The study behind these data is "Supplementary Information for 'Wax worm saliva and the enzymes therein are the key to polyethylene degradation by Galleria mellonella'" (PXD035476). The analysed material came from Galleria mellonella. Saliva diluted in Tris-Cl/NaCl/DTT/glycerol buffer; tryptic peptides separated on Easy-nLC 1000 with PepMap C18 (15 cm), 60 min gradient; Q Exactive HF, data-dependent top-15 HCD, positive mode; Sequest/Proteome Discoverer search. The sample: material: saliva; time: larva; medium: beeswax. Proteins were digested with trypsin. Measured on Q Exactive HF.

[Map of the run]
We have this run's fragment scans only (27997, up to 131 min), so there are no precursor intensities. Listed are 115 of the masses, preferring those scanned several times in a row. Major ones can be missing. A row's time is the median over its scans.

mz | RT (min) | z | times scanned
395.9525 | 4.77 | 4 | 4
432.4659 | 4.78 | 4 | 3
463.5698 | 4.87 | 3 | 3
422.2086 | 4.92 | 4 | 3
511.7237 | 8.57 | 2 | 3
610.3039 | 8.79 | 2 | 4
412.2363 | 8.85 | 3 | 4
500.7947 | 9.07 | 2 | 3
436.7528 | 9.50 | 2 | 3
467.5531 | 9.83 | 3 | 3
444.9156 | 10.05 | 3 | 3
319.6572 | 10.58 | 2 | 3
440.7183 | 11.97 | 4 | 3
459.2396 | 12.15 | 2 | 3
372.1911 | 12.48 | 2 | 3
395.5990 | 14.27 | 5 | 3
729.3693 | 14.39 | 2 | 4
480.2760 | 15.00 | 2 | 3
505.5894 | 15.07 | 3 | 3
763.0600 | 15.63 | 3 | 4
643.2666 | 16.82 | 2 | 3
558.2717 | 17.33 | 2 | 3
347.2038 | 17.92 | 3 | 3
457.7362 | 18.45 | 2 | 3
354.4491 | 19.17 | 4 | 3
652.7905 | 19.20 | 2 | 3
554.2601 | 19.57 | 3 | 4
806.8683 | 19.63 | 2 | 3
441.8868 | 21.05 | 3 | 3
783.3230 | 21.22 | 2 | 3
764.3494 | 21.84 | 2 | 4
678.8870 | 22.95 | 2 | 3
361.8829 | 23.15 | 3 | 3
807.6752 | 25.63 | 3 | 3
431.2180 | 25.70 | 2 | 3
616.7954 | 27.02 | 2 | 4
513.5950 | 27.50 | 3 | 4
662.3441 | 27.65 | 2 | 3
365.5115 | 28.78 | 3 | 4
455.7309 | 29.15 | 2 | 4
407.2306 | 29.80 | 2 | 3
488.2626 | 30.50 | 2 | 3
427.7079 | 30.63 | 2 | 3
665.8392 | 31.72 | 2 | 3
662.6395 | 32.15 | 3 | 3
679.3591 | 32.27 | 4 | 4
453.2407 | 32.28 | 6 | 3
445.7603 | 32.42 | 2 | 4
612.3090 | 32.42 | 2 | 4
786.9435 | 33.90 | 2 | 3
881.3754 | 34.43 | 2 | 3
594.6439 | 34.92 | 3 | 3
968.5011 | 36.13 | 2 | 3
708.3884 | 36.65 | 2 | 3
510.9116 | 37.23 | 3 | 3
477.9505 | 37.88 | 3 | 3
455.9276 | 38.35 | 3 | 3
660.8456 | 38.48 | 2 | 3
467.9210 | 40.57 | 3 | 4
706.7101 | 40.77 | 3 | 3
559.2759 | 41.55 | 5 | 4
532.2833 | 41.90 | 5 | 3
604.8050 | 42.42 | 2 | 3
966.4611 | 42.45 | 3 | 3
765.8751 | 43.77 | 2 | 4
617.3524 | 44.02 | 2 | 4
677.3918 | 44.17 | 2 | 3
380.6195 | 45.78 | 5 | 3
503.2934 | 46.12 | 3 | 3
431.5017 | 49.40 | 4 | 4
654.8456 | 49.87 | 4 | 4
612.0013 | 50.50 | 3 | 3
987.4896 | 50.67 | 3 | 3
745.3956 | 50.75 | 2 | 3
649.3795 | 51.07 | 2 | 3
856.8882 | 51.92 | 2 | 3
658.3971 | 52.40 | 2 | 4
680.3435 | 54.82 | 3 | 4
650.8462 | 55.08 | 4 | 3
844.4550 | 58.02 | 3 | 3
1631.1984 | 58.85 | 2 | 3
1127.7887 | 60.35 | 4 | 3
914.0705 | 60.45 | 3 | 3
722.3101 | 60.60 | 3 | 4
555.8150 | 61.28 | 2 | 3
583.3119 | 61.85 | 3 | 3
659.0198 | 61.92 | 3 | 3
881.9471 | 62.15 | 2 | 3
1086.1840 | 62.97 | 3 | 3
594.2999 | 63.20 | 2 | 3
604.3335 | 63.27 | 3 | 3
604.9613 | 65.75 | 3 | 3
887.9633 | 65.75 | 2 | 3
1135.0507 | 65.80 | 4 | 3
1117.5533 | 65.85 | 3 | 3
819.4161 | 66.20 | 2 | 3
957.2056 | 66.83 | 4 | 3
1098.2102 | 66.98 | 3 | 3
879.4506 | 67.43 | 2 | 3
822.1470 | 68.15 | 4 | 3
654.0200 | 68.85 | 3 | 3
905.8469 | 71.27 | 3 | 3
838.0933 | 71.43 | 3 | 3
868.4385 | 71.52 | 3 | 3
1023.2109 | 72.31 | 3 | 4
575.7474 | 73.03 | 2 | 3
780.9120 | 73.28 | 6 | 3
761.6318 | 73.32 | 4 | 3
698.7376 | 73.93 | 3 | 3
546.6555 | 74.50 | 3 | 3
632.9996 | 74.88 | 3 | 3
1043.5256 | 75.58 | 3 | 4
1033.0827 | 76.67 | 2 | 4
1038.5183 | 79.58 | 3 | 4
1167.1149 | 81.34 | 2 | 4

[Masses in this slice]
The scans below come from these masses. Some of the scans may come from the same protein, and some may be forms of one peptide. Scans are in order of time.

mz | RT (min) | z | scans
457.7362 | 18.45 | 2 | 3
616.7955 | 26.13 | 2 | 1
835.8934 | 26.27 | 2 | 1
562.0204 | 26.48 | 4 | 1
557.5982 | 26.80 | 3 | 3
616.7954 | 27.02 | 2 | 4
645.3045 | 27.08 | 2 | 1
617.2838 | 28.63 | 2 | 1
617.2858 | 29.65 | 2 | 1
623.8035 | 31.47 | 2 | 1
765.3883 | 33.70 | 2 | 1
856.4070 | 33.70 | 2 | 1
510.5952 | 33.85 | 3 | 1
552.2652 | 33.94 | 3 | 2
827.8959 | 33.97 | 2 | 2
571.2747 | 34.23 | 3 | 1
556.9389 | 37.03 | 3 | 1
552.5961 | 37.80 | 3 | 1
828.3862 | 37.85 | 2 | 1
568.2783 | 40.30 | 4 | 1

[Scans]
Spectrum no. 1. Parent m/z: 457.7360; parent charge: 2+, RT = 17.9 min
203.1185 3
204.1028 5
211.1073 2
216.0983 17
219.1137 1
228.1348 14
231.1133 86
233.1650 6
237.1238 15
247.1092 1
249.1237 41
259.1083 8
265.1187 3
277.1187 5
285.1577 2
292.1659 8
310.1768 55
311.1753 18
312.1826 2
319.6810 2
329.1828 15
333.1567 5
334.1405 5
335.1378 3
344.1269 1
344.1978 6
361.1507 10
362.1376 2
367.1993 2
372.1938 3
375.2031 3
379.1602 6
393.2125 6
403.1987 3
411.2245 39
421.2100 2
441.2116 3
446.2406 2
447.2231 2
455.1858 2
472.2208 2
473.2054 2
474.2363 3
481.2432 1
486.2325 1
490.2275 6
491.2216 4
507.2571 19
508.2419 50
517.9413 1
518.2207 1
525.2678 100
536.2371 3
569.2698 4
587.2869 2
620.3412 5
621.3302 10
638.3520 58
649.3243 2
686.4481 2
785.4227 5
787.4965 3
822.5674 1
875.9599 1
Peptide: EFINTYK
Assignment confidence: 99%
Ion assignments: 310.18 (y2) | 411.22 (y3) | 525.27 (y4) | 638.35 (y5) | 319.68 (y5++) | 785.42 (y6) | 393.21 (y6++) | 277.12 (b2) | 292.17 (y2-H2O) | 507.26 (y4-H2O) | 508.24 (y4-NH3) | 620.34 (y5-H2O) | 621.33 (y5-NH3) | 259.11 (b2-H2O) | 372.19 (b3-H2O) | 486.23 (b4-H2O) | 587.29 (b5-H2O) | 249.12 (a2) | 216.10 (NT internal) | 228.13 (IN internal) | 237.12 (TY-CO internal) | 247.11 (TY-H2O internal) | 265.12 (TY internal) | 329.18 (INT internal) | 361.15 (NTY-H2O internal) | 375.20 (FIN internal) | 379.16 (NTY internal)

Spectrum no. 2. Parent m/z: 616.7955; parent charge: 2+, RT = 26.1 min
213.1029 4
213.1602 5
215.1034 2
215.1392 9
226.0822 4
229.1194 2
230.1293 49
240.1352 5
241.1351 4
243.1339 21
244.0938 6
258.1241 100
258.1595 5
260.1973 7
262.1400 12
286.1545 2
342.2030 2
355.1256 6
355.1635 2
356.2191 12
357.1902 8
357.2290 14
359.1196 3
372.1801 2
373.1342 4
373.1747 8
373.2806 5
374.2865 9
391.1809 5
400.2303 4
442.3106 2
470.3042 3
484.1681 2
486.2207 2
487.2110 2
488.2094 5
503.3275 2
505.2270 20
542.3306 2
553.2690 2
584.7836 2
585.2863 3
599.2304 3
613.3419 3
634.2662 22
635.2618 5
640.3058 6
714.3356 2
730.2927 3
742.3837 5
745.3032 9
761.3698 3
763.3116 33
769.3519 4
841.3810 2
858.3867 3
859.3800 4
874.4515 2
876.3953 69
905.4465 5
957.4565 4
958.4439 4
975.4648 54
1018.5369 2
Peptide: AWVLEENEDK
Assignment confidence: 99%
Ion assignments: 262.14 (y2) | 391.18 (y3) | 505.23 (y4) | 634.27 (y5) | 763.31 (y6) | 876.40 (y7) | 975.46 (y8) | 258.12 (b2) | 357.19 (b3) | 373.17 (y3-H2O) | 487.21 (y4-H2O) | 745.30 (y6-H2O) | 858.39 (y7-H2O) | 957.46 (y8-H2O) | 958.44 (y8-NH3) | 230.13 (a2) | 213.16 (VL internal) | 215.14 (LE-CO internal) | 226.08 (EN-H2O internal) | 243.13 (LE internal) | 244.09 (EN internal) | 258.16 (WV-CO internal) | 286.15 (WV internal) | 342.20 (VLE internal) | 355.13 (EEN-H2O internal) | 359.12 (NED internal) | 373.13 (EEN internal) | 486.22 (LEEN internal)

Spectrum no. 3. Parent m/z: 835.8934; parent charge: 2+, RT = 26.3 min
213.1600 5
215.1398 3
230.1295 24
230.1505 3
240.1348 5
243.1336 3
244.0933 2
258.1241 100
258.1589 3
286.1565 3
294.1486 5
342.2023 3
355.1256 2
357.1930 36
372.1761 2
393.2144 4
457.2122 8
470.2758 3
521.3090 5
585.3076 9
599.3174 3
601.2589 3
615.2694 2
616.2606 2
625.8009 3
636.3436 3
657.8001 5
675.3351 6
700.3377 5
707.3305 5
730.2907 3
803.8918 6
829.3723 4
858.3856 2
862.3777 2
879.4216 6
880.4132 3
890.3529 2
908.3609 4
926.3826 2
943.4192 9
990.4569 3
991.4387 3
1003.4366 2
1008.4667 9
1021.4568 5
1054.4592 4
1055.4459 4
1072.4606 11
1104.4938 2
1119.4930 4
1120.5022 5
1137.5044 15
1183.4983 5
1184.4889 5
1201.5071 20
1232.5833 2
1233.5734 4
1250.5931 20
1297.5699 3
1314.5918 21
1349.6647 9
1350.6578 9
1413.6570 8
Compared with scan 2, this peptide measures about 438.20 Da heavier. Recurring here: that scan's b2 and b3. Shifted by that mass: scan 2's y2 to 700.34 (y5 here), y3 to 829.37 (y6 here), y4 to 943.42 (y7 here), y5 to 1072.46 (y8 here), y6 to 1201.51 (y9 here).
Peptide: AWVLEENEDKYM(+15.99)K
Assignment confidence: 99%
Ion assignments: 294.15 (y2) | 457.21 (y3) | 585.31 (y4) | 700.34 (y5) | 829.37 (y6) | 943.42 (y7) | 1072.46 (y8) | 1201.51 (y9) | 601.26 (y9++) | 1314.59 (y10) | 657.80 (y10++) | 1413.66 (y11) | 707.33 (y11++) | 258.12 (b2) | 357.19 (b3) | 470.28 (b4) | 599.32 (b5) | 230.15 (y2-CH4SO) | 393.21 (y3-CH4SO) | 521.31 (y4-CH4SO) | 879.42 (y7-CH4SO) | 1008.47 (y8-CH4SO) | 1054.46 (y8-H2O) | 1055.45 (y8-NH3) | 1137.50 (y9-CH4SO) | 1183.50 (y9-H2O) | 1184.49 (y9-NH3) | 1250.59 (y10-CH4SO) | 1297.57 (y10-NH3) | 625.80 (y10-CH4SO++) | 1349.66 (y11-CH4SO) | 675.34 (y11-CH4SO++) | 230.13 (a2) | 803.89 (prec-CH4SO++) | 213.16 (VL internal) | 215.14 (LE-CO internal) | 243.13 (LE internal) | 244.09 (EN internal) | 258.16 (WV-CO internal) | 286.16 (WV internal) | 342.20 (VLE internal) | 372.18 (LEE internal) | 1350.66 (y11-CH4SO isotope)

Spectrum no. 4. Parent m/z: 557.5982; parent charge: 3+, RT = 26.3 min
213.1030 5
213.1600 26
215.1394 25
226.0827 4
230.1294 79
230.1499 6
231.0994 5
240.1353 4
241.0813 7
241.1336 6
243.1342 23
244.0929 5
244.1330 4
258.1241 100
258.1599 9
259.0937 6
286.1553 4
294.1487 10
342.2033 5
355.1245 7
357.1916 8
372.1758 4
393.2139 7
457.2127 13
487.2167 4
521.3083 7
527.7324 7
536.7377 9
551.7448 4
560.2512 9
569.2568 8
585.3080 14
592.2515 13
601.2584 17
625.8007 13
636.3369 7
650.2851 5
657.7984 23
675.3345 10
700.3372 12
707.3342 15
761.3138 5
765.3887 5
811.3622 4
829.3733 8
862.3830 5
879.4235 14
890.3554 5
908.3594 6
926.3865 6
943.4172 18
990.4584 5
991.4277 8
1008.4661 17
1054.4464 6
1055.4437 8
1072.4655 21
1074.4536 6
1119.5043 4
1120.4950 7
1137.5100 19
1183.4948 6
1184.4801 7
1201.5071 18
The same neutral mass as scan 3, in a different charge state and at about the same time. Recurring here: that scan's y5, y6, y7, y8, y9, y9++, y10++ and y11++.
Peptide: AWVLEENEDKYM(+15.99)K
Assignment confidence: 99%
Ion assignments: 294.15 (y2) | 457.21 (y3) | 585.31 (y4) | 700.34 (y5) | 829.37 (y6) | 943.42 (y7) | 1072.47 (y8) | 536.74 (y8++) | 1201.51 (y9) | 601.26 (y9++) | 657.80 (y10++) | 707.33 (y11++) | 258.12 (b2) | 357.19 (b3) | 230.15 (y2-CH4SO) | 393.21 (y3-CH4SO) | 521.31 (y4-CH4SO) | 636.34 (y5-CH4SO) | 811.36 (y6-H2O) | 879.42 (y7-CH4SO) | 926.39 (y7-NH3) | 1008.47 (y8-CH4SO) | 1054.45 (y8-H2O) | 1055.44 (y8-NH3) | 527.73 (y8-H2O++) | 1137.51 (y9-CH4SO) | 1183.49 (y9-H2O) | 1184.48 (y9-NH3) | 569.26 (y9-CH4SO++) | 592.25 (y9-H2O++) | 625.80 (y10-CH4SO++) | 675.33 (y11-CH4SO++) | 230.13 (a2) | 213.16 (VL internal) | 215.14 (LE-CO internal) | 226.08 (EN-H2O internal) | 231.10 (EE-CO internal) | 241.08 (EE-H2O internal) | 243.13 (LE internal) | 244.09 (EN internal) | 258.16 (WV-CO internal) | 259.09 (EE internal) | 286.16 (WV internal) | 342.20 (VLE internal) | 372.18 (LEE internal) | 487.22 (NEDK internal)

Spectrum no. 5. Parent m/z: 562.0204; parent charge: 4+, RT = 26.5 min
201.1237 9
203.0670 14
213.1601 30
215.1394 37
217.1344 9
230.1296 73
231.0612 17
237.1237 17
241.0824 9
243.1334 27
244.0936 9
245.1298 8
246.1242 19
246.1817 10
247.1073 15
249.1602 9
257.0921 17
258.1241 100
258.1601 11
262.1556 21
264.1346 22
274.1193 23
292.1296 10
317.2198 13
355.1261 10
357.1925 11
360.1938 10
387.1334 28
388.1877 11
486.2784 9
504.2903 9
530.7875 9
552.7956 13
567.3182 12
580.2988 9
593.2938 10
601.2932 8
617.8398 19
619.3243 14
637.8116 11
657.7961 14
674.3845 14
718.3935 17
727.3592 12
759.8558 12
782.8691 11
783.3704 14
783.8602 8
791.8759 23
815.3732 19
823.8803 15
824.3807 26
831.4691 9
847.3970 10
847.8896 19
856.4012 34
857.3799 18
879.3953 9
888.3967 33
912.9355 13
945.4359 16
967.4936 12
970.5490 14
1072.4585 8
Compared with scan 4, the neutral mass is about 574.28 Da heavier. Shared peaks include scan 4's b2 and b3. Shifted by that mass, divided by the ion's charge: scan 4's y8++ to 823.88 (y13++ here), y9++ to 888.40 (y14++ here).
Peptide: AWVLEENEDKYM(+15.99)KM(+15.99)EAVK
Assignment confidence: 99%
Ion assignments: 246.18 (y2) | 317.22 (y3) | 593.29 (y5) | 580.30 (y9++) | 637.81 (y10++) | 823.88 (y13++) | 888.40 (y14++) | 258.12 (b2) | 357.19 (b3) | 967.49 (y8-CH4SO) | 791.88 (y13-CH4SO++) | 856.40 (y14-CH4SO++) | 879.40 (y14-H2O++) | 230.13 (a2) | 824.38 (y13++ isotope)

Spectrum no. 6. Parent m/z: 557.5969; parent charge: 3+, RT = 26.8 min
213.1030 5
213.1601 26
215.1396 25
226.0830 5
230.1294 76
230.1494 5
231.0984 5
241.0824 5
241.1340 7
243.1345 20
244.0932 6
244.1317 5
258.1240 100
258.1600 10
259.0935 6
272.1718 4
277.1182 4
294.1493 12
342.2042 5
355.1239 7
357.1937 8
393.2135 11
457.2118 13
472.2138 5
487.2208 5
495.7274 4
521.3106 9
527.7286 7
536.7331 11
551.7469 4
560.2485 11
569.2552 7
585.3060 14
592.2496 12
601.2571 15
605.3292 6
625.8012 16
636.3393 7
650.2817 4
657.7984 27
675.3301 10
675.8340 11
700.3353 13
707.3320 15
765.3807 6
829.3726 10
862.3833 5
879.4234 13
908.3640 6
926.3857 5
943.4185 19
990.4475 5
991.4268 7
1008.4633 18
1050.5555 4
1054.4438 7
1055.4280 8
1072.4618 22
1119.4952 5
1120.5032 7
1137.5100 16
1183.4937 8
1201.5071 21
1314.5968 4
Same neutral mass as scan 3, at another charge. Recurring here: that scan's y6, y7, y8, y9, y9++, y10, y10++ and y11++.
Peptide: AWVLEENEDKYM(+15.99)K
Assignment confidence: 99%
Ion assignments: 294.15 (y2) | 457.21 (y3) | 585.31 (y4) | 700.34 (y5) | 829.37 (y6) | 943.42 (y7) | 472.21 (y7++) | 1072.46 (y8) | 536.73 (y8++) | 1201.51 (y9) | 601.26 (y9++) | 1314.60 (y10) | 657.80 (y10++) | 707.33 (y11++) | 258.12 (b2) | 357.19 (b3) | 230.15 (y2-CH4SO) | 277.12 (y2-NH3) | 393.21 (y3-CH4SO) | 521.31 (y4-CH4SO) | 636.34 (y5-CH4SO) | 765.38 (y6-CH4SO) | 879.42 (y7-CH4SO) | 926.39 (y7-NH3) | 1008.46 (y8-CH4SO) | 1054.44 (y8-H2O) | 1055.43 (y8-NH3) | 527.73 (y8-H2O++) | 1137.51 (y9-CH4SO) | 1183.49 (y9-H2O) | 569.26 (y9-CH4SO++) | 592.25 (y9-H2O++) | 625.80 (y10-CH4SO++) | 675.33 (y11-CH4SO++) | 230.13 (a2) | 213.16 (VL internal) | 215.14 (LE-CO internal) | 226.08 (EN-H2O internal) | 231.10 (EE-CO internal) | 241.08 (EE-H2O internal) | 243.13 (LE internal) | 244.09 (EN internal) | 244.13 (DK internal) | 259.09 (EE internal) | 342.20 (VLE internal) | 675.83 (y11-CH4SO++ isotope)

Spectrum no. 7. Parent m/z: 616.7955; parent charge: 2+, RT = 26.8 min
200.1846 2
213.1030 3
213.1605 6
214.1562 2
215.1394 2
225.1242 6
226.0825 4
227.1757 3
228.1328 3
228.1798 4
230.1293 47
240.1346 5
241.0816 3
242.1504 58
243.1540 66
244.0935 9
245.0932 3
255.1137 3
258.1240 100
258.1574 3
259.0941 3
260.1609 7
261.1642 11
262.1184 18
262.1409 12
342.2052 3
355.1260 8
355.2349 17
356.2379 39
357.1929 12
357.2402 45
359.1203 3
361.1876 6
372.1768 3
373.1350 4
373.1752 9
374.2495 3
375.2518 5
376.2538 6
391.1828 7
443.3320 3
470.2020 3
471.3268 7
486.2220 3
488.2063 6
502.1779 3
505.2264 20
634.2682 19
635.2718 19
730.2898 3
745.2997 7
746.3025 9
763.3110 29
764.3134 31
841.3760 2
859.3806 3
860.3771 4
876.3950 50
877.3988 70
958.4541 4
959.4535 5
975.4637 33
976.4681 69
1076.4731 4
Same precursor as scan 2. Recurring here: that scan's b3, y2, y3, y4, y5, y6, y7 and y8.
Peptide: AWVLEENEDK
Assignment confidence: 99%
Ion assignments: 262.14 (y2) | 391.18 (y3) | 505.23 (y4) | 634.27 (y5) | 763.31 (y6) | 876.40 (y7) | 975.46 (y8) | 258.12 (b2) | 357.19 (b3) | 373.18 (y3-H2O) | 745.30 (y6-H2O) | 230.13 (a2) | 342.21 (VLE internal) | 355.13 (EEN-H2O internal) | 359.12 (NED internal) | 372.18 (LEE internal) | 373.14 (EEN internal) | 486.22 (LEEN internal) | 502.18 (EENE internal)

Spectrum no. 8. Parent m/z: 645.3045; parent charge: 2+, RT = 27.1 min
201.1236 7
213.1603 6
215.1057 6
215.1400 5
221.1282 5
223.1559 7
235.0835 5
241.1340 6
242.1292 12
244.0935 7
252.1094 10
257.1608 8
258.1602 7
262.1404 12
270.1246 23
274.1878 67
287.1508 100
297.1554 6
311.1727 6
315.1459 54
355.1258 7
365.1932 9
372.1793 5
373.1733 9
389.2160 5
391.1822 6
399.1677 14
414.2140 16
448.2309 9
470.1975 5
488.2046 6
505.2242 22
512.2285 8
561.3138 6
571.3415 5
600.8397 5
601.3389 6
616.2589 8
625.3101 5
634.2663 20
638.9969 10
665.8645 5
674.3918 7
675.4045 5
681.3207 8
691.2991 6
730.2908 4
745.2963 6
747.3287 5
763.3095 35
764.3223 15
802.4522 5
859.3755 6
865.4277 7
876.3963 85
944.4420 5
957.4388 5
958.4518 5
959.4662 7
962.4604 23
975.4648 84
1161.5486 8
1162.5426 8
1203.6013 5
Compared with scan 2, this peptide measures about 57.02 Da heavier. Recurring here: that scan's y2, y3, y4, y5, y6, y7 and y8. Shifted by that mass: scan 2's b2 to 315.15, b3 to 414.21.
Peptide: (+57.02)-AWVLEENEDK
Assignment confidence: 90%
Ion assignments: 262.14 (y2) | 391.18 (y3) | 505.22 (y4) | 634.27 (y5) | 763.31 (y6) | 876.40 (y7) | 975.46 (y8) | 1161.55 (y9) | 315.15 (b2) | 414.21 (b3) | 373.17 (y3-H2O) | 488.20 (y4-NH3) | 616.26 (y5-H2O) | 745.30 (y6-H2O) | 859.38 (y7-NH3) | 287.15 (a2) | 213.16 (VL internal) | 244.09 (EN internal) | 372.18 (LEE internal) | 1162.54 (y9 isotope)

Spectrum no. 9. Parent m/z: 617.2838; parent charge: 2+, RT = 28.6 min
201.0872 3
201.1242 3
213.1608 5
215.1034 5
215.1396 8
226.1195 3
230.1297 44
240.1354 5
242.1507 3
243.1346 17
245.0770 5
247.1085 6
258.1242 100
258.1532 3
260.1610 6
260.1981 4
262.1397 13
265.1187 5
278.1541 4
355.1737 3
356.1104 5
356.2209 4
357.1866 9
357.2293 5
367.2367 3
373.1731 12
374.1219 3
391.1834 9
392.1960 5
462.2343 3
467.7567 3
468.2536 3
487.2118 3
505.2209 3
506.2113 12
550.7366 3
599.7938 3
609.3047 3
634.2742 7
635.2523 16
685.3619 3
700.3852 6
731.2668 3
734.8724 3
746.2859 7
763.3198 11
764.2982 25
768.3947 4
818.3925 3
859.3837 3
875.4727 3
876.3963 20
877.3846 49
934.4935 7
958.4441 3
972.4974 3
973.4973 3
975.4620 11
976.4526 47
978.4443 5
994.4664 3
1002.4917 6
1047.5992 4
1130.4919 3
Compared with scan 2, this peptide measures about 0.98 Da heavier. Recurring here: that scan's b2, y2 and y3. Shifted by that mass: scan 2's y4 to 506.21, y5 to 635.25, y6 to 764.30, y7 to 877.38, y8 to 976.45.
Peptide: AWVLEEN(+0.98)EDK
Assignment confidence: 90%
Ion assignments: 262.14 (y2) | 391.18 (y3) | 506.21 (y4) | 635.25 (y5) | 764.30 (y6) | 877.38 (y7) | 976.45 (y8) | 258.12 (b2) | 373.17 (y3-H2O) | 746.29 (y6-H2O) | 958.44 (y8-H2O) | 230.13 (a2) | 213.16 (VL internal) | 215.14 (LE-CO internal) | 243.13 (LE internal) | 245.08 (EN(+0.98) internal) | 356.11 (EEN(+0.98)-H2O internal) | 374.12 (EEN(+0.98) internal)

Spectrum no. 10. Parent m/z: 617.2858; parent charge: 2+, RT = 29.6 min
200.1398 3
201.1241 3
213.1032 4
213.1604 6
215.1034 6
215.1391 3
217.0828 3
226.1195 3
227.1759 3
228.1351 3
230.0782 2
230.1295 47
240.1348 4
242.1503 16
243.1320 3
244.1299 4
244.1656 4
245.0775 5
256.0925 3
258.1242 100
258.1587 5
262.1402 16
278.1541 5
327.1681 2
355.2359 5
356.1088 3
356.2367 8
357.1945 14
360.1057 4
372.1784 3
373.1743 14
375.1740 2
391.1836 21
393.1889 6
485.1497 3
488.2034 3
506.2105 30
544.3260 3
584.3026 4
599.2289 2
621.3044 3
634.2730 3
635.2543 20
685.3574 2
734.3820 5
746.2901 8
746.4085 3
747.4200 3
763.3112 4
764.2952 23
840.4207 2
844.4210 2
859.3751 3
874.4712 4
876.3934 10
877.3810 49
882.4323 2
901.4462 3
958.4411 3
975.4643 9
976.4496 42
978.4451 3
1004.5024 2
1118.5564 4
Same precursor as scan 9. Shared peaks include scan 9's b2, y2, y3, y4, y5, y6, y7 and y8.
Peptide: AWVLEEN(+0.98)EDK
Assignment confidence: 99%
Ion assignments: 262.14 (y2) | 391.18 (y3) | 506.21 (y4) | 635.25 (y5) | 764.30 (y6) | 877.38 (y7) | 976.45 (y8) | 258.12 (b2) | 357.19 (b3) | 244.13 (y2-H2O) | 373.17 (y3-H2O) | 488.20 (y4-H2O) | 746.29 (y6-H2O) | 859.38 (y7-H2O) | 958.44 (y8-H2O) | 230.13 (a2) | 213.16 (VL internal) | 217.08 (EN(+0.98)-CO internal) | 245.08 (EN(+0.98) internal) | 360.11 (N(+0.98)ED internal) | 372.18 (LEE internal)

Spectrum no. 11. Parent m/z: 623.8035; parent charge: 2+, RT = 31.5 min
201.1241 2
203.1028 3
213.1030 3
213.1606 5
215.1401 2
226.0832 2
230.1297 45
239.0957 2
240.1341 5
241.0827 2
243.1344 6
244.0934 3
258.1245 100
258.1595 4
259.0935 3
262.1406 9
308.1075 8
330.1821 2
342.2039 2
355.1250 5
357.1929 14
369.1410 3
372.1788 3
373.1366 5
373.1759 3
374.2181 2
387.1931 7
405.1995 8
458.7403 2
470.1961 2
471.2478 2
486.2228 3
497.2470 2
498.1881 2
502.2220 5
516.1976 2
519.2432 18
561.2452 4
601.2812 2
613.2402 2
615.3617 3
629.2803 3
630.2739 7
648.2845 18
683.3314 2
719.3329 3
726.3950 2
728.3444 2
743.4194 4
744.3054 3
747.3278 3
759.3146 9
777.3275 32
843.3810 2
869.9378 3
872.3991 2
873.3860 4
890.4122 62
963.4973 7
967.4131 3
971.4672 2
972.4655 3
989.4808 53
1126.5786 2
Against scan 2, the neutral mass is about 14.02 Da heavier. The peaks in common include scan 2's b2, b3 and y2. Shifted by that mass: scan 2's y3 to 405.20, y4 to 519.24, y5 to 648.28, y6 to 777.33, y7 to 890.41.
Peptide: AWVLEENE(+14.02)DK
Assignment confidence: 90%
Ion assignments: 262.14 (y2) | 405.20 (y3) | 519.24 (y4) | 648.28 (y5) | 777.33 (y6) | 890.41 (y7) | 989.48 (y8) | 258.12 (b2) | 357.19 (b3) | 630.27 (y5-H2O) | 759.31 (y6-H2O) | 872.40 (y7-H2O) | 873.39 (y7-NH3) | 971.47 (y8-H2O) | 230.13 (a2) | 213.16 (VL internal) | 215.14 (LE-CO internal) | 226.08 (EN-H2O internal) | 241.08 (EE-H2O internal) | 243.13 (LE internal) | 244.09 (EN internal) | 259.09 (EE internal) | 342.20 (VLE internal) | 355.13 (EEN-H2O internal) | 372.18 (LEE internal) | 373.14 (EEN internal) | 471.25 (VLEE internal) | 486.22 (LEEN internal) | 516.20 (EENE(+14.02) internal)

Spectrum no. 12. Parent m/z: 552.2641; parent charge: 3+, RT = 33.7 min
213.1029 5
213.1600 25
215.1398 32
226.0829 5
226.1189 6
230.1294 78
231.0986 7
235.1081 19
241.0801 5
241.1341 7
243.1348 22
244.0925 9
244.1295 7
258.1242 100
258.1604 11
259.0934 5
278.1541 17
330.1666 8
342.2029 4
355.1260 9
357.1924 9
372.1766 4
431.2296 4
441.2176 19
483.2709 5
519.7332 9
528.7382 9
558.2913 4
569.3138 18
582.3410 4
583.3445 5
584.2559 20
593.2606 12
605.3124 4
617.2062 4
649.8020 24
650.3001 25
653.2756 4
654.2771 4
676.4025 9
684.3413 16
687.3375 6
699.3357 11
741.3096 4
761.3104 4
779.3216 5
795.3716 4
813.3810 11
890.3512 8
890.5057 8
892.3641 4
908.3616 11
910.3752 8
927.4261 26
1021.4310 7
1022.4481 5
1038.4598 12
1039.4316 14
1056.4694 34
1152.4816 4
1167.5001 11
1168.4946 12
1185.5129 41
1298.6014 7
Relative to scan 6, this peptide measures about 16.00 Da lighter. Shared peaks include that scan's b2 and b3. Shifted by that mass: scan 6's y2 to 278.15, y3 to 441.22, y4 to 569.31, y5 to 684.34, y6 to 813.38.
Peptide: AWVLEENEDKYMK
Assignment confidence: 99%
Ion assignments: 278.15 (y2) | 441.22 (y3) | 569.31 (y4) | 684.34 (y5) | 813.38 (y6) | 927.43 (y7) | 1056.47 (y8) | 528.74 (y8++) | 1185.51 (y9) | 593.26 (y9++) | 1298.60 (y10) | 649.80 (y10++) | 699.34 (y11++) | 258.12 (b2) | 357.19 (b3) | 795.37 (y6-H2O) | 1038.46 (y8-H2O) | 519.73 (y8-H2O++) | 1167.50 (y9-H2O) | 1168.49 (y9-NH3) | 584.26 (y9-H2O++) | 230.13 (a2) | 213.16 (VL internal) | 215.14 (LE-CO internal) | 226.08 (EN-H2O internal) | 231.10 (EE-CO internal) | 241.08 (EE-H2O internal) | 243.13 (LE internal) | 244.09 (EN internal) | 244.13 (DK internal) | 259.09 (EE internal) | 342.20 (VLE internal) | 372.18 (LEE internal) | 650.30 (y10++ isotope)

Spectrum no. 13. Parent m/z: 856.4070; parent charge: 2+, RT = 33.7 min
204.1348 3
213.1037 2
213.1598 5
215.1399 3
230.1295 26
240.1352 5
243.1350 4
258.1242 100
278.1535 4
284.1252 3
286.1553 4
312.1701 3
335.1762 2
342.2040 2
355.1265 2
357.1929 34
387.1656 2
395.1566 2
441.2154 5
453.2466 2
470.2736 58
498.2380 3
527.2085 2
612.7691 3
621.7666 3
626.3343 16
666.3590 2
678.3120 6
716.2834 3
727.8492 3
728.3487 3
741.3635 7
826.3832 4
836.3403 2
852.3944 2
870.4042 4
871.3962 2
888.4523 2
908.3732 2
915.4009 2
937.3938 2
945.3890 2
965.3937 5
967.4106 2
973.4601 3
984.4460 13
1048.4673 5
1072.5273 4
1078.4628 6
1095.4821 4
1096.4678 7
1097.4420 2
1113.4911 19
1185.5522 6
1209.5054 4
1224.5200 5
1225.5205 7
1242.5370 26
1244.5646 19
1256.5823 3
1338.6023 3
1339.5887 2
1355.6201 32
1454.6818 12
Peptide: AWVLEENEDK(+57.02)YMK
Assignment confidence: 40%
Alternative assignments: AWVLEENEDKYMK(+57.02), 20%; AWVLEENEDKYM(+57.02)K, 15%
The doubt is over which residue is modified.
Ion assignments (best match): 278.15 (y2) | 441.22 (y3) | 626.33 (y4) | 741.36 (y5) | 870.40 (y6) | 984.45 (y7) | 1113.49 (y8) | 1242.54 (y9) | 621.77 (y9++) | 1355.62 (y10) | 678.31 (y10++) | 1454.68 (y11) | 727.85 (y11++) | 258.12 (b2) | 357.19 (b3) | 470.27 (b4) | 852.39 (y6-H2O) | 967.41 (y7-NH3) | 1095.48 (y8-H2O) | 1096.47 (y8-NH3) | 1224.52 (y9-H2O) | 1225.52 (y9-NH3) | 612.77 (y9-H2O++) | 1338.60 (y10-NH3) | 230.13 (a2) | 213.16 (VL internal) | 215.14 (LE-CO internal) | 243.14 (LE internal) | 286.16 (WV internal) | 342.20 (VLE internal) | 728.35 (y11++ isotope)

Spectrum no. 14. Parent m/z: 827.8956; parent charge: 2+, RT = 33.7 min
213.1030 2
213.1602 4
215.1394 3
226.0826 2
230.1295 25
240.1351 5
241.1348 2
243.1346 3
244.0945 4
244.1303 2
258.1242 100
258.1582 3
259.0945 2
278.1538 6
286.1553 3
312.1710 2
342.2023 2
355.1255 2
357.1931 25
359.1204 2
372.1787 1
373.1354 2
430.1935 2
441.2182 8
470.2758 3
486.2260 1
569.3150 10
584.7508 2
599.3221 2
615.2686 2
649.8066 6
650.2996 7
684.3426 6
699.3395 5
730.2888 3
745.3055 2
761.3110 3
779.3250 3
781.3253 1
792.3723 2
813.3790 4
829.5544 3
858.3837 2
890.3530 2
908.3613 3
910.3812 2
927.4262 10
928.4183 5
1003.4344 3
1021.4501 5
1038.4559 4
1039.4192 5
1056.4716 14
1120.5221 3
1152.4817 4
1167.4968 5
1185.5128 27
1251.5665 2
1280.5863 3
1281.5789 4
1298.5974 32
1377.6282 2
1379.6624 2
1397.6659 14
Same neutral mass as scan 12, at another charge and at about the same time. Shared peaks include that scan's y5, y6, y7, y8, y9, y10, y10++ and y11++.
Peptide: AWVLEENEDKYMK
Assignment confidence: 99%
Ion assignments: 278.15 (y2) | 441.22 (y3) | 569.32 (y4) | 684.34 (y5) | 813.38 (y6) | 927.43 (y7) | 1056.47 (y8) | 1185.51 (y9) | 1298.60 (y10) | 649.81 (y10++) | 1397.67 (y11) | 699.34 (y11++) | 792.37 (y12++) | 258.12 (b2) | 357.19 (b3) | 470.28 (b4) | 599.32 (b5) | 1377.63 (b11) | 1038.46 (y8-H2O) | 1167.50 (y9-H2O) | 584.75 (y9-NH3++) | 1280.59 (y10-H2O) | 1281.58 (y10-NH3) | 1379.66 (y11-H2O) | 230.13 (a2) | 213.16 (VL internal) | 215.14 (LE-CO internal) | 226.08 (EN-H2O internal) | 243.13 (LE internal) | 244.09 (EN internal) | 244.13 (DK internal) | 259.09 (EE internal) | 286.16 (WV internal) | 342.20 (VLE internal) | 355.13 (EEN-H2O internal) | 359.12 (NED internal) | 372.18 (LEE internal) | 373.14 (EEN internal)

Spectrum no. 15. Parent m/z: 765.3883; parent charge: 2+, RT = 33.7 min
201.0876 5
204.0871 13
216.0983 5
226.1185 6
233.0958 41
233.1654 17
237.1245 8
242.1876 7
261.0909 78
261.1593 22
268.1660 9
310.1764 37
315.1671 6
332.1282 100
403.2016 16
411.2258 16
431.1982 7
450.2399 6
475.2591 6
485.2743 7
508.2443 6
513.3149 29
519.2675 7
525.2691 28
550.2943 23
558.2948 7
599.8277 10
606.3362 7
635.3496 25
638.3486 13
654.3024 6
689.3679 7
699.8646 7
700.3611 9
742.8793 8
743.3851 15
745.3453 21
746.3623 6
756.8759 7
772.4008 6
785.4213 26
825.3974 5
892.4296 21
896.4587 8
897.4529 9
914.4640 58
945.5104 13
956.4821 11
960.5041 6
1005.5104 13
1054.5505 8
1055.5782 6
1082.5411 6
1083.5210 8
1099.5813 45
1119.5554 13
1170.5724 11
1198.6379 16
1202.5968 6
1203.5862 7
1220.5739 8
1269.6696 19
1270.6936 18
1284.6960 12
Relative to scan 1, the neutral mass is about 615.30 Da heavier. Recurring here: scan 1's y2, y3, y4, y5 and y6. Shifted by that mass: scan 1's b2 to 892.43 (b7 here).
Peptide: MEAVK(+57.02)EFINTYK
Assignment confidence: 90%
Ion assignments: 310.18 (y2) | 411.23 (y3) | 525.27 (y4) | 638.35 (y5) | 785.42 (y6) | 914.46 (y7) | 1099.58 (y8) | 550.29 (y8++) | 1198.64 (y9) | 599.83 (y9++) | 1269.67 (y10) | 635.35 (y10++) | 699.86 (y11++) | 261.09 (b2) | 332.13 (b3) | 431.20 (b4) | 892.43 (b7) | 1005.51 (b8) | 1119.56 (b9) | 508.24 (y4-NH3) | 896.46 (y7-H2O) | 1082.54 (y8-NH3) | 1202.60 (b10-H2O) | 1203.59 (b10-NH3) | 233.10 (a2) | 403.20 (a4) | 756.88 (prec-NH3++) | 201.09 (EA internal) | 216.10 (NT internal) | 233.17 (FI-CO internal) | 261.16 (FI internal) | 315.17 (K(+57.02)E internal) | 485.27 (EAVK(+57.02) internal) | 700.36 (y11++ isotope)

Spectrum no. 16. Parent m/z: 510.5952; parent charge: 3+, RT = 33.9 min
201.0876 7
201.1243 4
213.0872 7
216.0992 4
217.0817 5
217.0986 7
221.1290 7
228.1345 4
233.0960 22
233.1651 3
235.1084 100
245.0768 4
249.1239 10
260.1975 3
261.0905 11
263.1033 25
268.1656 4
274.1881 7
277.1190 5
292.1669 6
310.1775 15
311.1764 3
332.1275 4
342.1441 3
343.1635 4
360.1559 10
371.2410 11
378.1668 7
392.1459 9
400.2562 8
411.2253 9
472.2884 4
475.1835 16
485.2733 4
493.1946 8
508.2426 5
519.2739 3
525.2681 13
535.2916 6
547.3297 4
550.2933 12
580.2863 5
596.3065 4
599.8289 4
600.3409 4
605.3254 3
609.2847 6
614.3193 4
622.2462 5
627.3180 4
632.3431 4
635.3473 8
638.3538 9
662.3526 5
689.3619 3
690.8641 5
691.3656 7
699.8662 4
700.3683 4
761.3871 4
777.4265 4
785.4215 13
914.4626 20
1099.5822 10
Same neutral mass as scan 15, in a different charge state and at about the same time. The peaks in common include scan 15's y5, y6, y7, y8, y8++, y9++, y10++ and y11++.
Peptide: MEAVK(+57.02)EFINTYK
Assignment confidence: 90%
Ion assignments: 310.18 (y2) | 411.23 (y3) | 525.27 (y4) | 638.35 (y5) | 785.42 (y6) | 914.46 (y7) | 1099.58 (y8) | 550.29 (y8++) | 599.83 (y9++) | 635.35 (y10++) | 699.87 (y11++) | 261.09 (b2) | 332.13 (b3) | 292.17 (y2-H2O) | 508.24 (y4-NH3) | 690.86 (y11-H2O++) | 233.10 (a2) | 485.27 (EAVK(+57.02) internal) | 691.37 (y11-H2O++ isotope) | 700.37 (y11++ isotope)

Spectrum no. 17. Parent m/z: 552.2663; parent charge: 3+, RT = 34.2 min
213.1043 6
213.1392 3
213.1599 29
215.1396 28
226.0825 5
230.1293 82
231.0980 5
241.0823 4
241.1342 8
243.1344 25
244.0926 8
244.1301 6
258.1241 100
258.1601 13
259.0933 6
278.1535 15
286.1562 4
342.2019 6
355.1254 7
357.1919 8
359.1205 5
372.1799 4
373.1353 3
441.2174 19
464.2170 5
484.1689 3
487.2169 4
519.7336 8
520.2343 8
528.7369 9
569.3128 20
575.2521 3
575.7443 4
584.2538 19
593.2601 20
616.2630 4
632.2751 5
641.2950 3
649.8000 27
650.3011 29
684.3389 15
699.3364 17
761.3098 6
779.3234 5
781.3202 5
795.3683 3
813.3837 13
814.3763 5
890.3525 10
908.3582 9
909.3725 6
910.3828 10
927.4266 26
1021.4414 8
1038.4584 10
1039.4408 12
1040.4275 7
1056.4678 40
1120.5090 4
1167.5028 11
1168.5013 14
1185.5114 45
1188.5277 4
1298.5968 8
The same neutral mass as scan 14, at another charge. Shared peaks include scan 14's y5, y6, y7, y8, y9, y10, y10++ and y11++.
Peptide: AWVLEENEDKYMK
Assignment confidence: 99%
Ion assignments: 278.15 (y2) | 441.22 (y3) | 569.31 (y4) | 684.34 (y5) | 813.38 (y6) | 927.43 (y7) | 464.22 (y7++) | 1056.47 (y8) | 528.74 (y8++) | 1185.51 (y9) | 593.26 (y9++) | 1298.60 (y10) | 649.80 (y10++) | 699.34 (y11++) | 258.12 (b2) | 357.19 (b3) | 795.37 (y6-H2O) | 1038.46 (y8-H2O) | 1039.44 (y8-NH3) | 519.73 (y8-H2O++) | 1167.50 (y9-H2O) | 584.25 (y9-H2O++) | 230.13 (a2) | 213.16 (VL internal) | 215.14 (LE-CO internal) | 226.08 (EN-H2O internal) | 231.10 (EE-CO internal) | 241.08 (EE-H2O internal) | 243.13 (LE internal) | 244.09 (EN internal) | 244.13 (DK internal) | 258.16 (WV-CO internal) | 259.09 (EE internal) | 286.16 (WV internal) | 342.20 (VLE internal) | 355.13 (EEN-H2O internal) | 359.12 (NED internal) | 372.18 (LEE internal) | 373.14 (EEN internal) | 487.22 (NEDK internal) | 520.23 (y8-H2O++ isotope) | 650.30 (y10++ isotope) | 1168.50 (y9-H2O isotope)

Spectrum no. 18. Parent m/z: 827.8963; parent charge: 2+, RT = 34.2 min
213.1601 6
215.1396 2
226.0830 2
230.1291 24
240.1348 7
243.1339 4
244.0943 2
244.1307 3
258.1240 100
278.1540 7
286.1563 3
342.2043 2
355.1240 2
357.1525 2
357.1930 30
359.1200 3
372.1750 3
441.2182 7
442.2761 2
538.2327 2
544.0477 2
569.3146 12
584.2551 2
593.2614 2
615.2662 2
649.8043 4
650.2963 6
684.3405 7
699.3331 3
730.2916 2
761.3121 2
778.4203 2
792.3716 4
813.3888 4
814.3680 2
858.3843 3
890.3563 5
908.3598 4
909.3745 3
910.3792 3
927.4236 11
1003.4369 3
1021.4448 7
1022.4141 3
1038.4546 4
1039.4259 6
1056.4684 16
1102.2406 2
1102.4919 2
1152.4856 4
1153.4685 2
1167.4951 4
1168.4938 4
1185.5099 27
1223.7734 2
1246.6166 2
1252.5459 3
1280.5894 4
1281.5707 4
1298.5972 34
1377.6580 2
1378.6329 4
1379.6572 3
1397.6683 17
The same neutral mass as scan 17, in a different charge state and at about the same time. Shared peaks include that scan's y6, y7, y8, y9, y9++, y10, y10++ and y11++.
Peptide: AWVLEENEDKYMK
Assignment confidence: 99%
Ion assignments: 278.15 (y2) | 441.22 (y3) | 569.31 (y4) | 684.34 (y5) | 813.39 (y6) | 927.42 (y7) | 1056.47 (y8) | 1185.51 (y9) | 593.26 (y9++) | 1298.60 (y10) | 649.80 (y10++) | 1397.67 (y11) | 699.33 (y11++) | 792.37 (y12++) | 258.12 (b2) | 357.19 (b3) | 1038.45 (y8-H2O) | 1167.50 (y9-H2O) | 1168.49 (y9-NH3) | 584.26 (y9-H2O++) | 1280.59 (y10-H2O) | 1281.57 (y10-NH3) | 1379.66 (y11-H2O) | 230.13 (a2) | 213.16 (VL internal) | 215.14 (LE-CO internal) | 226.08 (EN-H2O internal) | 243.13 (LE internal) | 244.09 (EN internal) | 244.13 (DK internal) | 286.16 (WV internal) | 342.20 (VLE internal) | 359.12 (NED internal) | 372.18 (LEE internal) | 538.23 (DKYM internal)

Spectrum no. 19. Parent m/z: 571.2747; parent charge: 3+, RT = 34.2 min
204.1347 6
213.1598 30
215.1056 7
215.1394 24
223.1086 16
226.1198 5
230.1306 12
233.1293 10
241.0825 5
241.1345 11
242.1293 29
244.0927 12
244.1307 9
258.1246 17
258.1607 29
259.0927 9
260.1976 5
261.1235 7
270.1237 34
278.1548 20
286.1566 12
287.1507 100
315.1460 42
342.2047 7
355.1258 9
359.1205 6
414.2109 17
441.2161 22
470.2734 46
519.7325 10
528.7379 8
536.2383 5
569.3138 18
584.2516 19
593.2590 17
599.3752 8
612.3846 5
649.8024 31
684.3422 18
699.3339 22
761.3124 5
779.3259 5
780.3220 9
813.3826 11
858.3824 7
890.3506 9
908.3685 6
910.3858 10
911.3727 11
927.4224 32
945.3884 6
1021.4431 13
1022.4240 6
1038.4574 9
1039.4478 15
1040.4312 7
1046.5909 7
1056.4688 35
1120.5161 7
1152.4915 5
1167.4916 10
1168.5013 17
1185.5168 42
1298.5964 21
Against scan 18, this peptide measures about 57.02 Da heavier. Shared peaks include that scan's y6, y7, y8, y9, y9++, y10, y10++ and y11++. Shifted by that mass: that scan's b2 to 315.15, b3 to 414.21.
Peptide: (+57.02)-AWVLEENEDKYMK
Assignment confidence: 65%
Ion assignments: 278.15 (y2) | 441.22 (y3) | 569.31 (y4) | 684.34 (y5) | 813.38 (y6) | 927.42 (y7) | 1056.47 (y8) | 528.74 (y8++) | 1185.52 (y9) | 593.26 (y9++) | 1298.60 (y10) | 649.80 (y10++) | 699.33 (y11++) | 315.15 (b2) | 414.21 (b3) | 261.12 (y2-NH3) | 1038.46 (y8-H2O) | 1039.45 (y8-NH3) | 519.73 (y8-H2O++) | 1167.49 (y9-H2O) | 584.25 (y9-H2O++) | 287.15 (a2) | 213.16 (VL internal) | 241.08 (EE-H2O internal) | 244.09 (EN internal) | 244.13 (DK internal) | 258.16 (WV-CO internal) | 259.09 (EE internal) | 286.16 (WV internal) | 342.20 (VLE internal) | 359.12 (NED internal) | 536.24 (EDKY internal)

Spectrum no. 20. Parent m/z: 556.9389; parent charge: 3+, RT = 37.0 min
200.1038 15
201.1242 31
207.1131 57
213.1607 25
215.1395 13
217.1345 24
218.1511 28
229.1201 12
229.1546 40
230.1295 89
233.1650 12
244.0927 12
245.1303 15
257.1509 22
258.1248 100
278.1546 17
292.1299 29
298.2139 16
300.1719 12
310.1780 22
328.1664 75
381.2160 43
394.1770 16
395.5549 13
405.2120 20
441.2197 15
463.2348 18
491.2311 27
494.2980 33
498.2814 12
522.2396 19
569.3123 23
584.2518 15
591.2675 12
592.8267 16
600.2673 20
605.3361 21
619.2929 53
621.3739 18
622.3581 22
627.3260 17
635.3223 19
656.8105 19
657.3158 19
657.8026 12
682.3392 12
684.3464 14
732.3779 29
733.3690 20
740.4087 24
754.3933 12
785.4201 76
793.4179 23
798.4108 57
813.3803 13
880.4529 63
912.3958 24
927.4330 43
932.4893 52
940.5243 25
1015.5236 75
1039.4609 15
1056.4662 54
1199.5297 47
Compared with scan 18, this peptide measures about 14.02 Da heavier. Shared peaks include scan 18's b2, y2, y3, y4, y5, y6, y7 and y8. Shifted by that mass, divided by the ion's charge: scan 18's y9 to 1199.53, y9++ to 600.27, y10++ to 656.81.
Peptide: AWVLE(+14.02)ENEDKYMK
Assignment confidence: 85%
Ion assignments: 278.15 (y2) | 441.22 (y3) | 569.31 (y4) | 684.35 (y5) | 813.38 (y6) | 927.43 (y7) | 1056.47 (y8) | 1199.53 (y9) | 600.27 (y9++) | 656.81 (y10++) | 258.12 (b2) | 591.27 (y9-H2O++) | 230.13 (a2) | 657.32 (y10++ isotope)

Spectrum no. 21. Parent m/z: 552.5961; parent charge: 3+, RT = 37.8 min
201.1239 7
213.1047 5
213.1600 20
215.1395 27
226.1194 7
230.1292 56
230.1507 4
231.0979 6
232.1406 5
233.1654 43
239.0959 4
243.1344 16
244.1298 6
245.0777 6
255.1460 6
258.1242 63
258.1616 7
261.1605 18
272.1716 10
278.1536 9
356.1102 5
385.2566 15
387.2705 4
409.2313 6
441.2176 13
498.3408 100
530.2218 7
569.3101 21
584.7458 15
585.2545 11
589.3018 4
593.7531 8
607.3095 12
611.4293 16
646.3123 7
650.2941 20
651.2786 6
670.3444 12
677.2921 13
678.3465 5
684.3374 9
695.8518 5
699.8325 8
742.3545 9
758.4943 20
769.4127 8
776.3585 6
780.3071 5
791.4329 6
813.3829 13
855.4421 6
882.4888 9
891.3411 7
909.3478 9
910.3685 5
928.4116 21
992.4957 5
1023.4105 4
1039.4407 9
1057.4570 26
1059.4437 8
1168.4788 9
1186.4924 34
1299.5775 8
Relative to scan 18, this peptide measures about 0.99 Da heavier. The peaks in common include that scan's b2, y2, y3, y4, y5 and y6. Shifted by that mass, divided by the ion's charge: scan 18's y7 to 928.41, y8 to 1057.46, y9 to 1186.49, y9++ to 593.75, y10 to 1299.58.
Peptide: AWVLEEN(+0.98)EDKYMK
Assignment confidence: 99%
Ion assignments: 278.15 (y2) | 441.22 (y3) | 569.31 (y4) | 684.34 (y5) | 813.38 (y6) | 928.41 (y7) | 1057.46 (y8) | 1186.49 (y9) | 593.75 (y9++) | 1299.58 (y10) | 650.29 (y10++) | 699.83 (y11++) | 258.12 (b2) | 1039.44 (y8-H2O) | 1168.48 (y9-H2O) | 584.75 (y9-H2O++) | 230.13 (a2)

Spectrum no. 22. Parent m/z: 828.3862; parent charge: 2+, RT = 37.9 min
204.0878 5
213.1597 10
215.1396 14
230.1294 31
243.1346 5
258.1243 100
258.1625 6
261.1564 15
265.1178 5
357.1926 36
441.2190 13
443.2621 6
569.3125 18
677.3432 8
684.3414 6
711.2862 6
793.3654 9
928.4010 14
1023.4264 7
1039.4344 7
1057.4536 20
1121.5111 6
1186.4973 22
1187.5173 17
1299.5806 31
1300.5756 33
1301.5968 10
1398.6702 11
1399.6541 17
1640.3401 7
Same neutral mass as scan 21, in a different charge state and at about the same time. Shared peaks include scan 21's b2, y3, y4, y5, y8, y9 and y10.
Peptide: AWVLEEN(+0.98)EDKYMK
Assignment confidence: 95%
Ion assignments: 441.22 (y3) | 569.31 (y4) | 684.34 (y5) | 1057.45 (y8) | 1186.50 (y9) | 1299.58 (y10) | 258.12 (b2) | 357.19 (b3) | 1039.43 (y8-H2O) | 230.13 (a2) | 213.16 (VL internal) | 215.14 (LE-CO internal) | 243.13 (LE internal) | 1300.58 (y10 isotope)

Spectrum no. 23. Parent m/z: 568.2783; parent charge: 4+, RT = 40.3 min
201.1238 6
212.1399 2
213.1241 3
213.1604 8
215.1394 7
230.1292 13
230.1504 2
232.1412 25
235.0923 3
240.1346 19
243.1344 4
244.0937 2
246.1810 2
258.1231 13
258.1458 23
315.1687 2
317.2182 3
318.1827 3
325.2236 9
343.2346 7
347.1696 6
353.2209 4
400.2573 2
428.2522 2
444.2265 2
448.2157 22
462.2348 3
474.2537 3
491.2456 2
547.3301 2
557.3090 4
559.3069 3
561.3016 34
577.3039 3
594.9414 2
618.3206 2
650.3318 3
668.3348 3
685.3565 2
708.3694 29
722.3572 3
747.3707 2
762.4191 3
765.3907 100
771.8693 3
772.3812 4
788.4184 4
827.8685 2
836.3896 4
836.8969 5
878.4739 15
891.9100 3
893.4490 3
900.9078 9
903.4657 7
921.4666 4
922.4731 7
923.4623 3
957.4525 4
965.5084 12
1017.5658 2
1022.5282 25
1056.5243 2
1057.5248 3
Peptide: AWVLEENEDKYMK(+57.02)MEAVK
Assignment confidence: 35%
Ion assignments: 246.18 (y2) | 317.22 (y3) | 577.30 (y5) | 762.42 (y6) | 893.45 (y7) | 1056.52 (y8) | 650.33 (y10++) | 771.87 (y12++) | 836.39 (y13++) | 900.91 (y14++) | 957.45 (y15++) | 258.12 (b2) | 428.25 (y4-H2O) | 827.87 (y13-NH3++) | 891.91 (y14-H2O++) | 230.13 (a2) | 836.90 (y13++ isotope)

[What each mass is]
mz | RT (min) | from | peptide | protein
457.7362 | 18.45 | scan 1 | EFINTYK | Basic juvenile hormone-suppressible protein 1 (A0A6J1WF64)
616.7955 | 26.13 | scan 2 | AWVLEENEDK | Basic juvenile hormone-suppressible protein 1 (A0A6J1WF64)
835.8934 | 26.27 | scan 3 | AWVLEENEDKYM(+15.99)K | Basic juvenile hormone-suppressible protein 1 (A0A6J1WF64)
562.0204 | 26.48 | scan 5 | AWVLEENEDKYM(+15.99)KM(+15.99)EAVK | Basic juvenile hormone-suppressible protein 1 (A0A6J1WF64)
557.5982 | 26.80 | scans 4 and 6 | AWVLEENEDKYM(+15.99)K | Basic juvenile hormone-suppressible protein 1 (A0A6J1WF64)
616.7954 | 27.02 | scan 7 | AWVLEENEDK | Basic juvenile hormone-suppressible protein 1 (A0A6J1WF64)
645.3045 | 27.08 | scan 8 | (+57.02)-AWVLEENEDK | Basic juvenile hormone-suppressible protein 1 (A0A6J1WF64)
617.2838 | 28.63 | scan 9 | AWVLEEN(+0.98)EDK | Basic juvenile hormone-suppressible protein 1 (A0A6J1WF64)
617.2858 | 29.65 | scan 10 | AWVLEEN(+0.98)EDK | Basic juvenile hormone-suppressible protein 1 (A0A6J1WF64)
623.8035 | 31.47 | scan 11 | AWVLEENE(+14.02)DK | Basic juvenile hormone-suppressible protein 1 (A0A6J1WF64)
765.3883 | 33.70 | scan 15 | MEAVK(+57.02)EFINTYK | Basic juvenile hormone-suppressible protein 1 (A0A6J1WF64)
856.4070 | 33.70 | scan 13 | AWVLEENEDK(+57.02)YMK (only a guess) | Basic juvenile hormone-suppressible protein 1 (A0A6J1WF64), if the peptide is right
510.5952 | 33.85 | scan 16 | MEAVK(+57.02)EFINTYK | Basic juvenile hormone-suppressible protein 1 (A0A6J1WF64)
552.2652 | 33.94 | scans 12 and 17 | AWVLEENEDKYMK | Basic juvenile hormone-suppressible protein 1 (A0A6J1WF64)
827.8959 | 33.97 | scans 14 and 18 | AWVLEENEDKYMK | Basic juvenile hormone-suppressible protein 1 (A0A6J1WF64)
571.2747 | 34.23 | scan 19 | (+57.02)-AWVLEENEDKYMK (uncertain) | Basic juvenile hormone-suppressible protein 1 (A0A6J1WF64), if the peptide is right
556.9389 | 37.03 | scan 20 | AWVLE(+14.02)ENEDKYMK | Basic juvenile hormone-suppressible protein 1 (A0A6J1WF64)
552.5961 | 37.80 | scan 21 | AWVLEEN(+0.98)EDKYMK | Basic juvenile hormone-suppressible protein 1 (A0A6J1WF64)
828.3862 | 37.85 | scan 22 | AWVLEEN(+0.98)EDKYMK | Basic juvenile hormone-suppressible protein 1 (A0A6J1WF64)
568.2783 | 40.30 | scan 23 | AWVLEENEDKYMK(+57.02)MEAVK (only a guess) | Basic juvenile hormone-suppressible protein 1 (A0A6J1WF64), if the peptide is right

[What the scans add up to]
- Scans 1, 2, 3, 4, 5, 6, 7, 8, 9, 10, 11, 12, 14, 15, 16, 17, 18, 20, 21 and 22: 5 peptides of Basic juvenile hormone-suppressible protein 1 (LOC113509921, A0A6J1WF64). These scans cover residues 70-94 of its 752 residues. Scans 13, 19 and 23 may belong here too.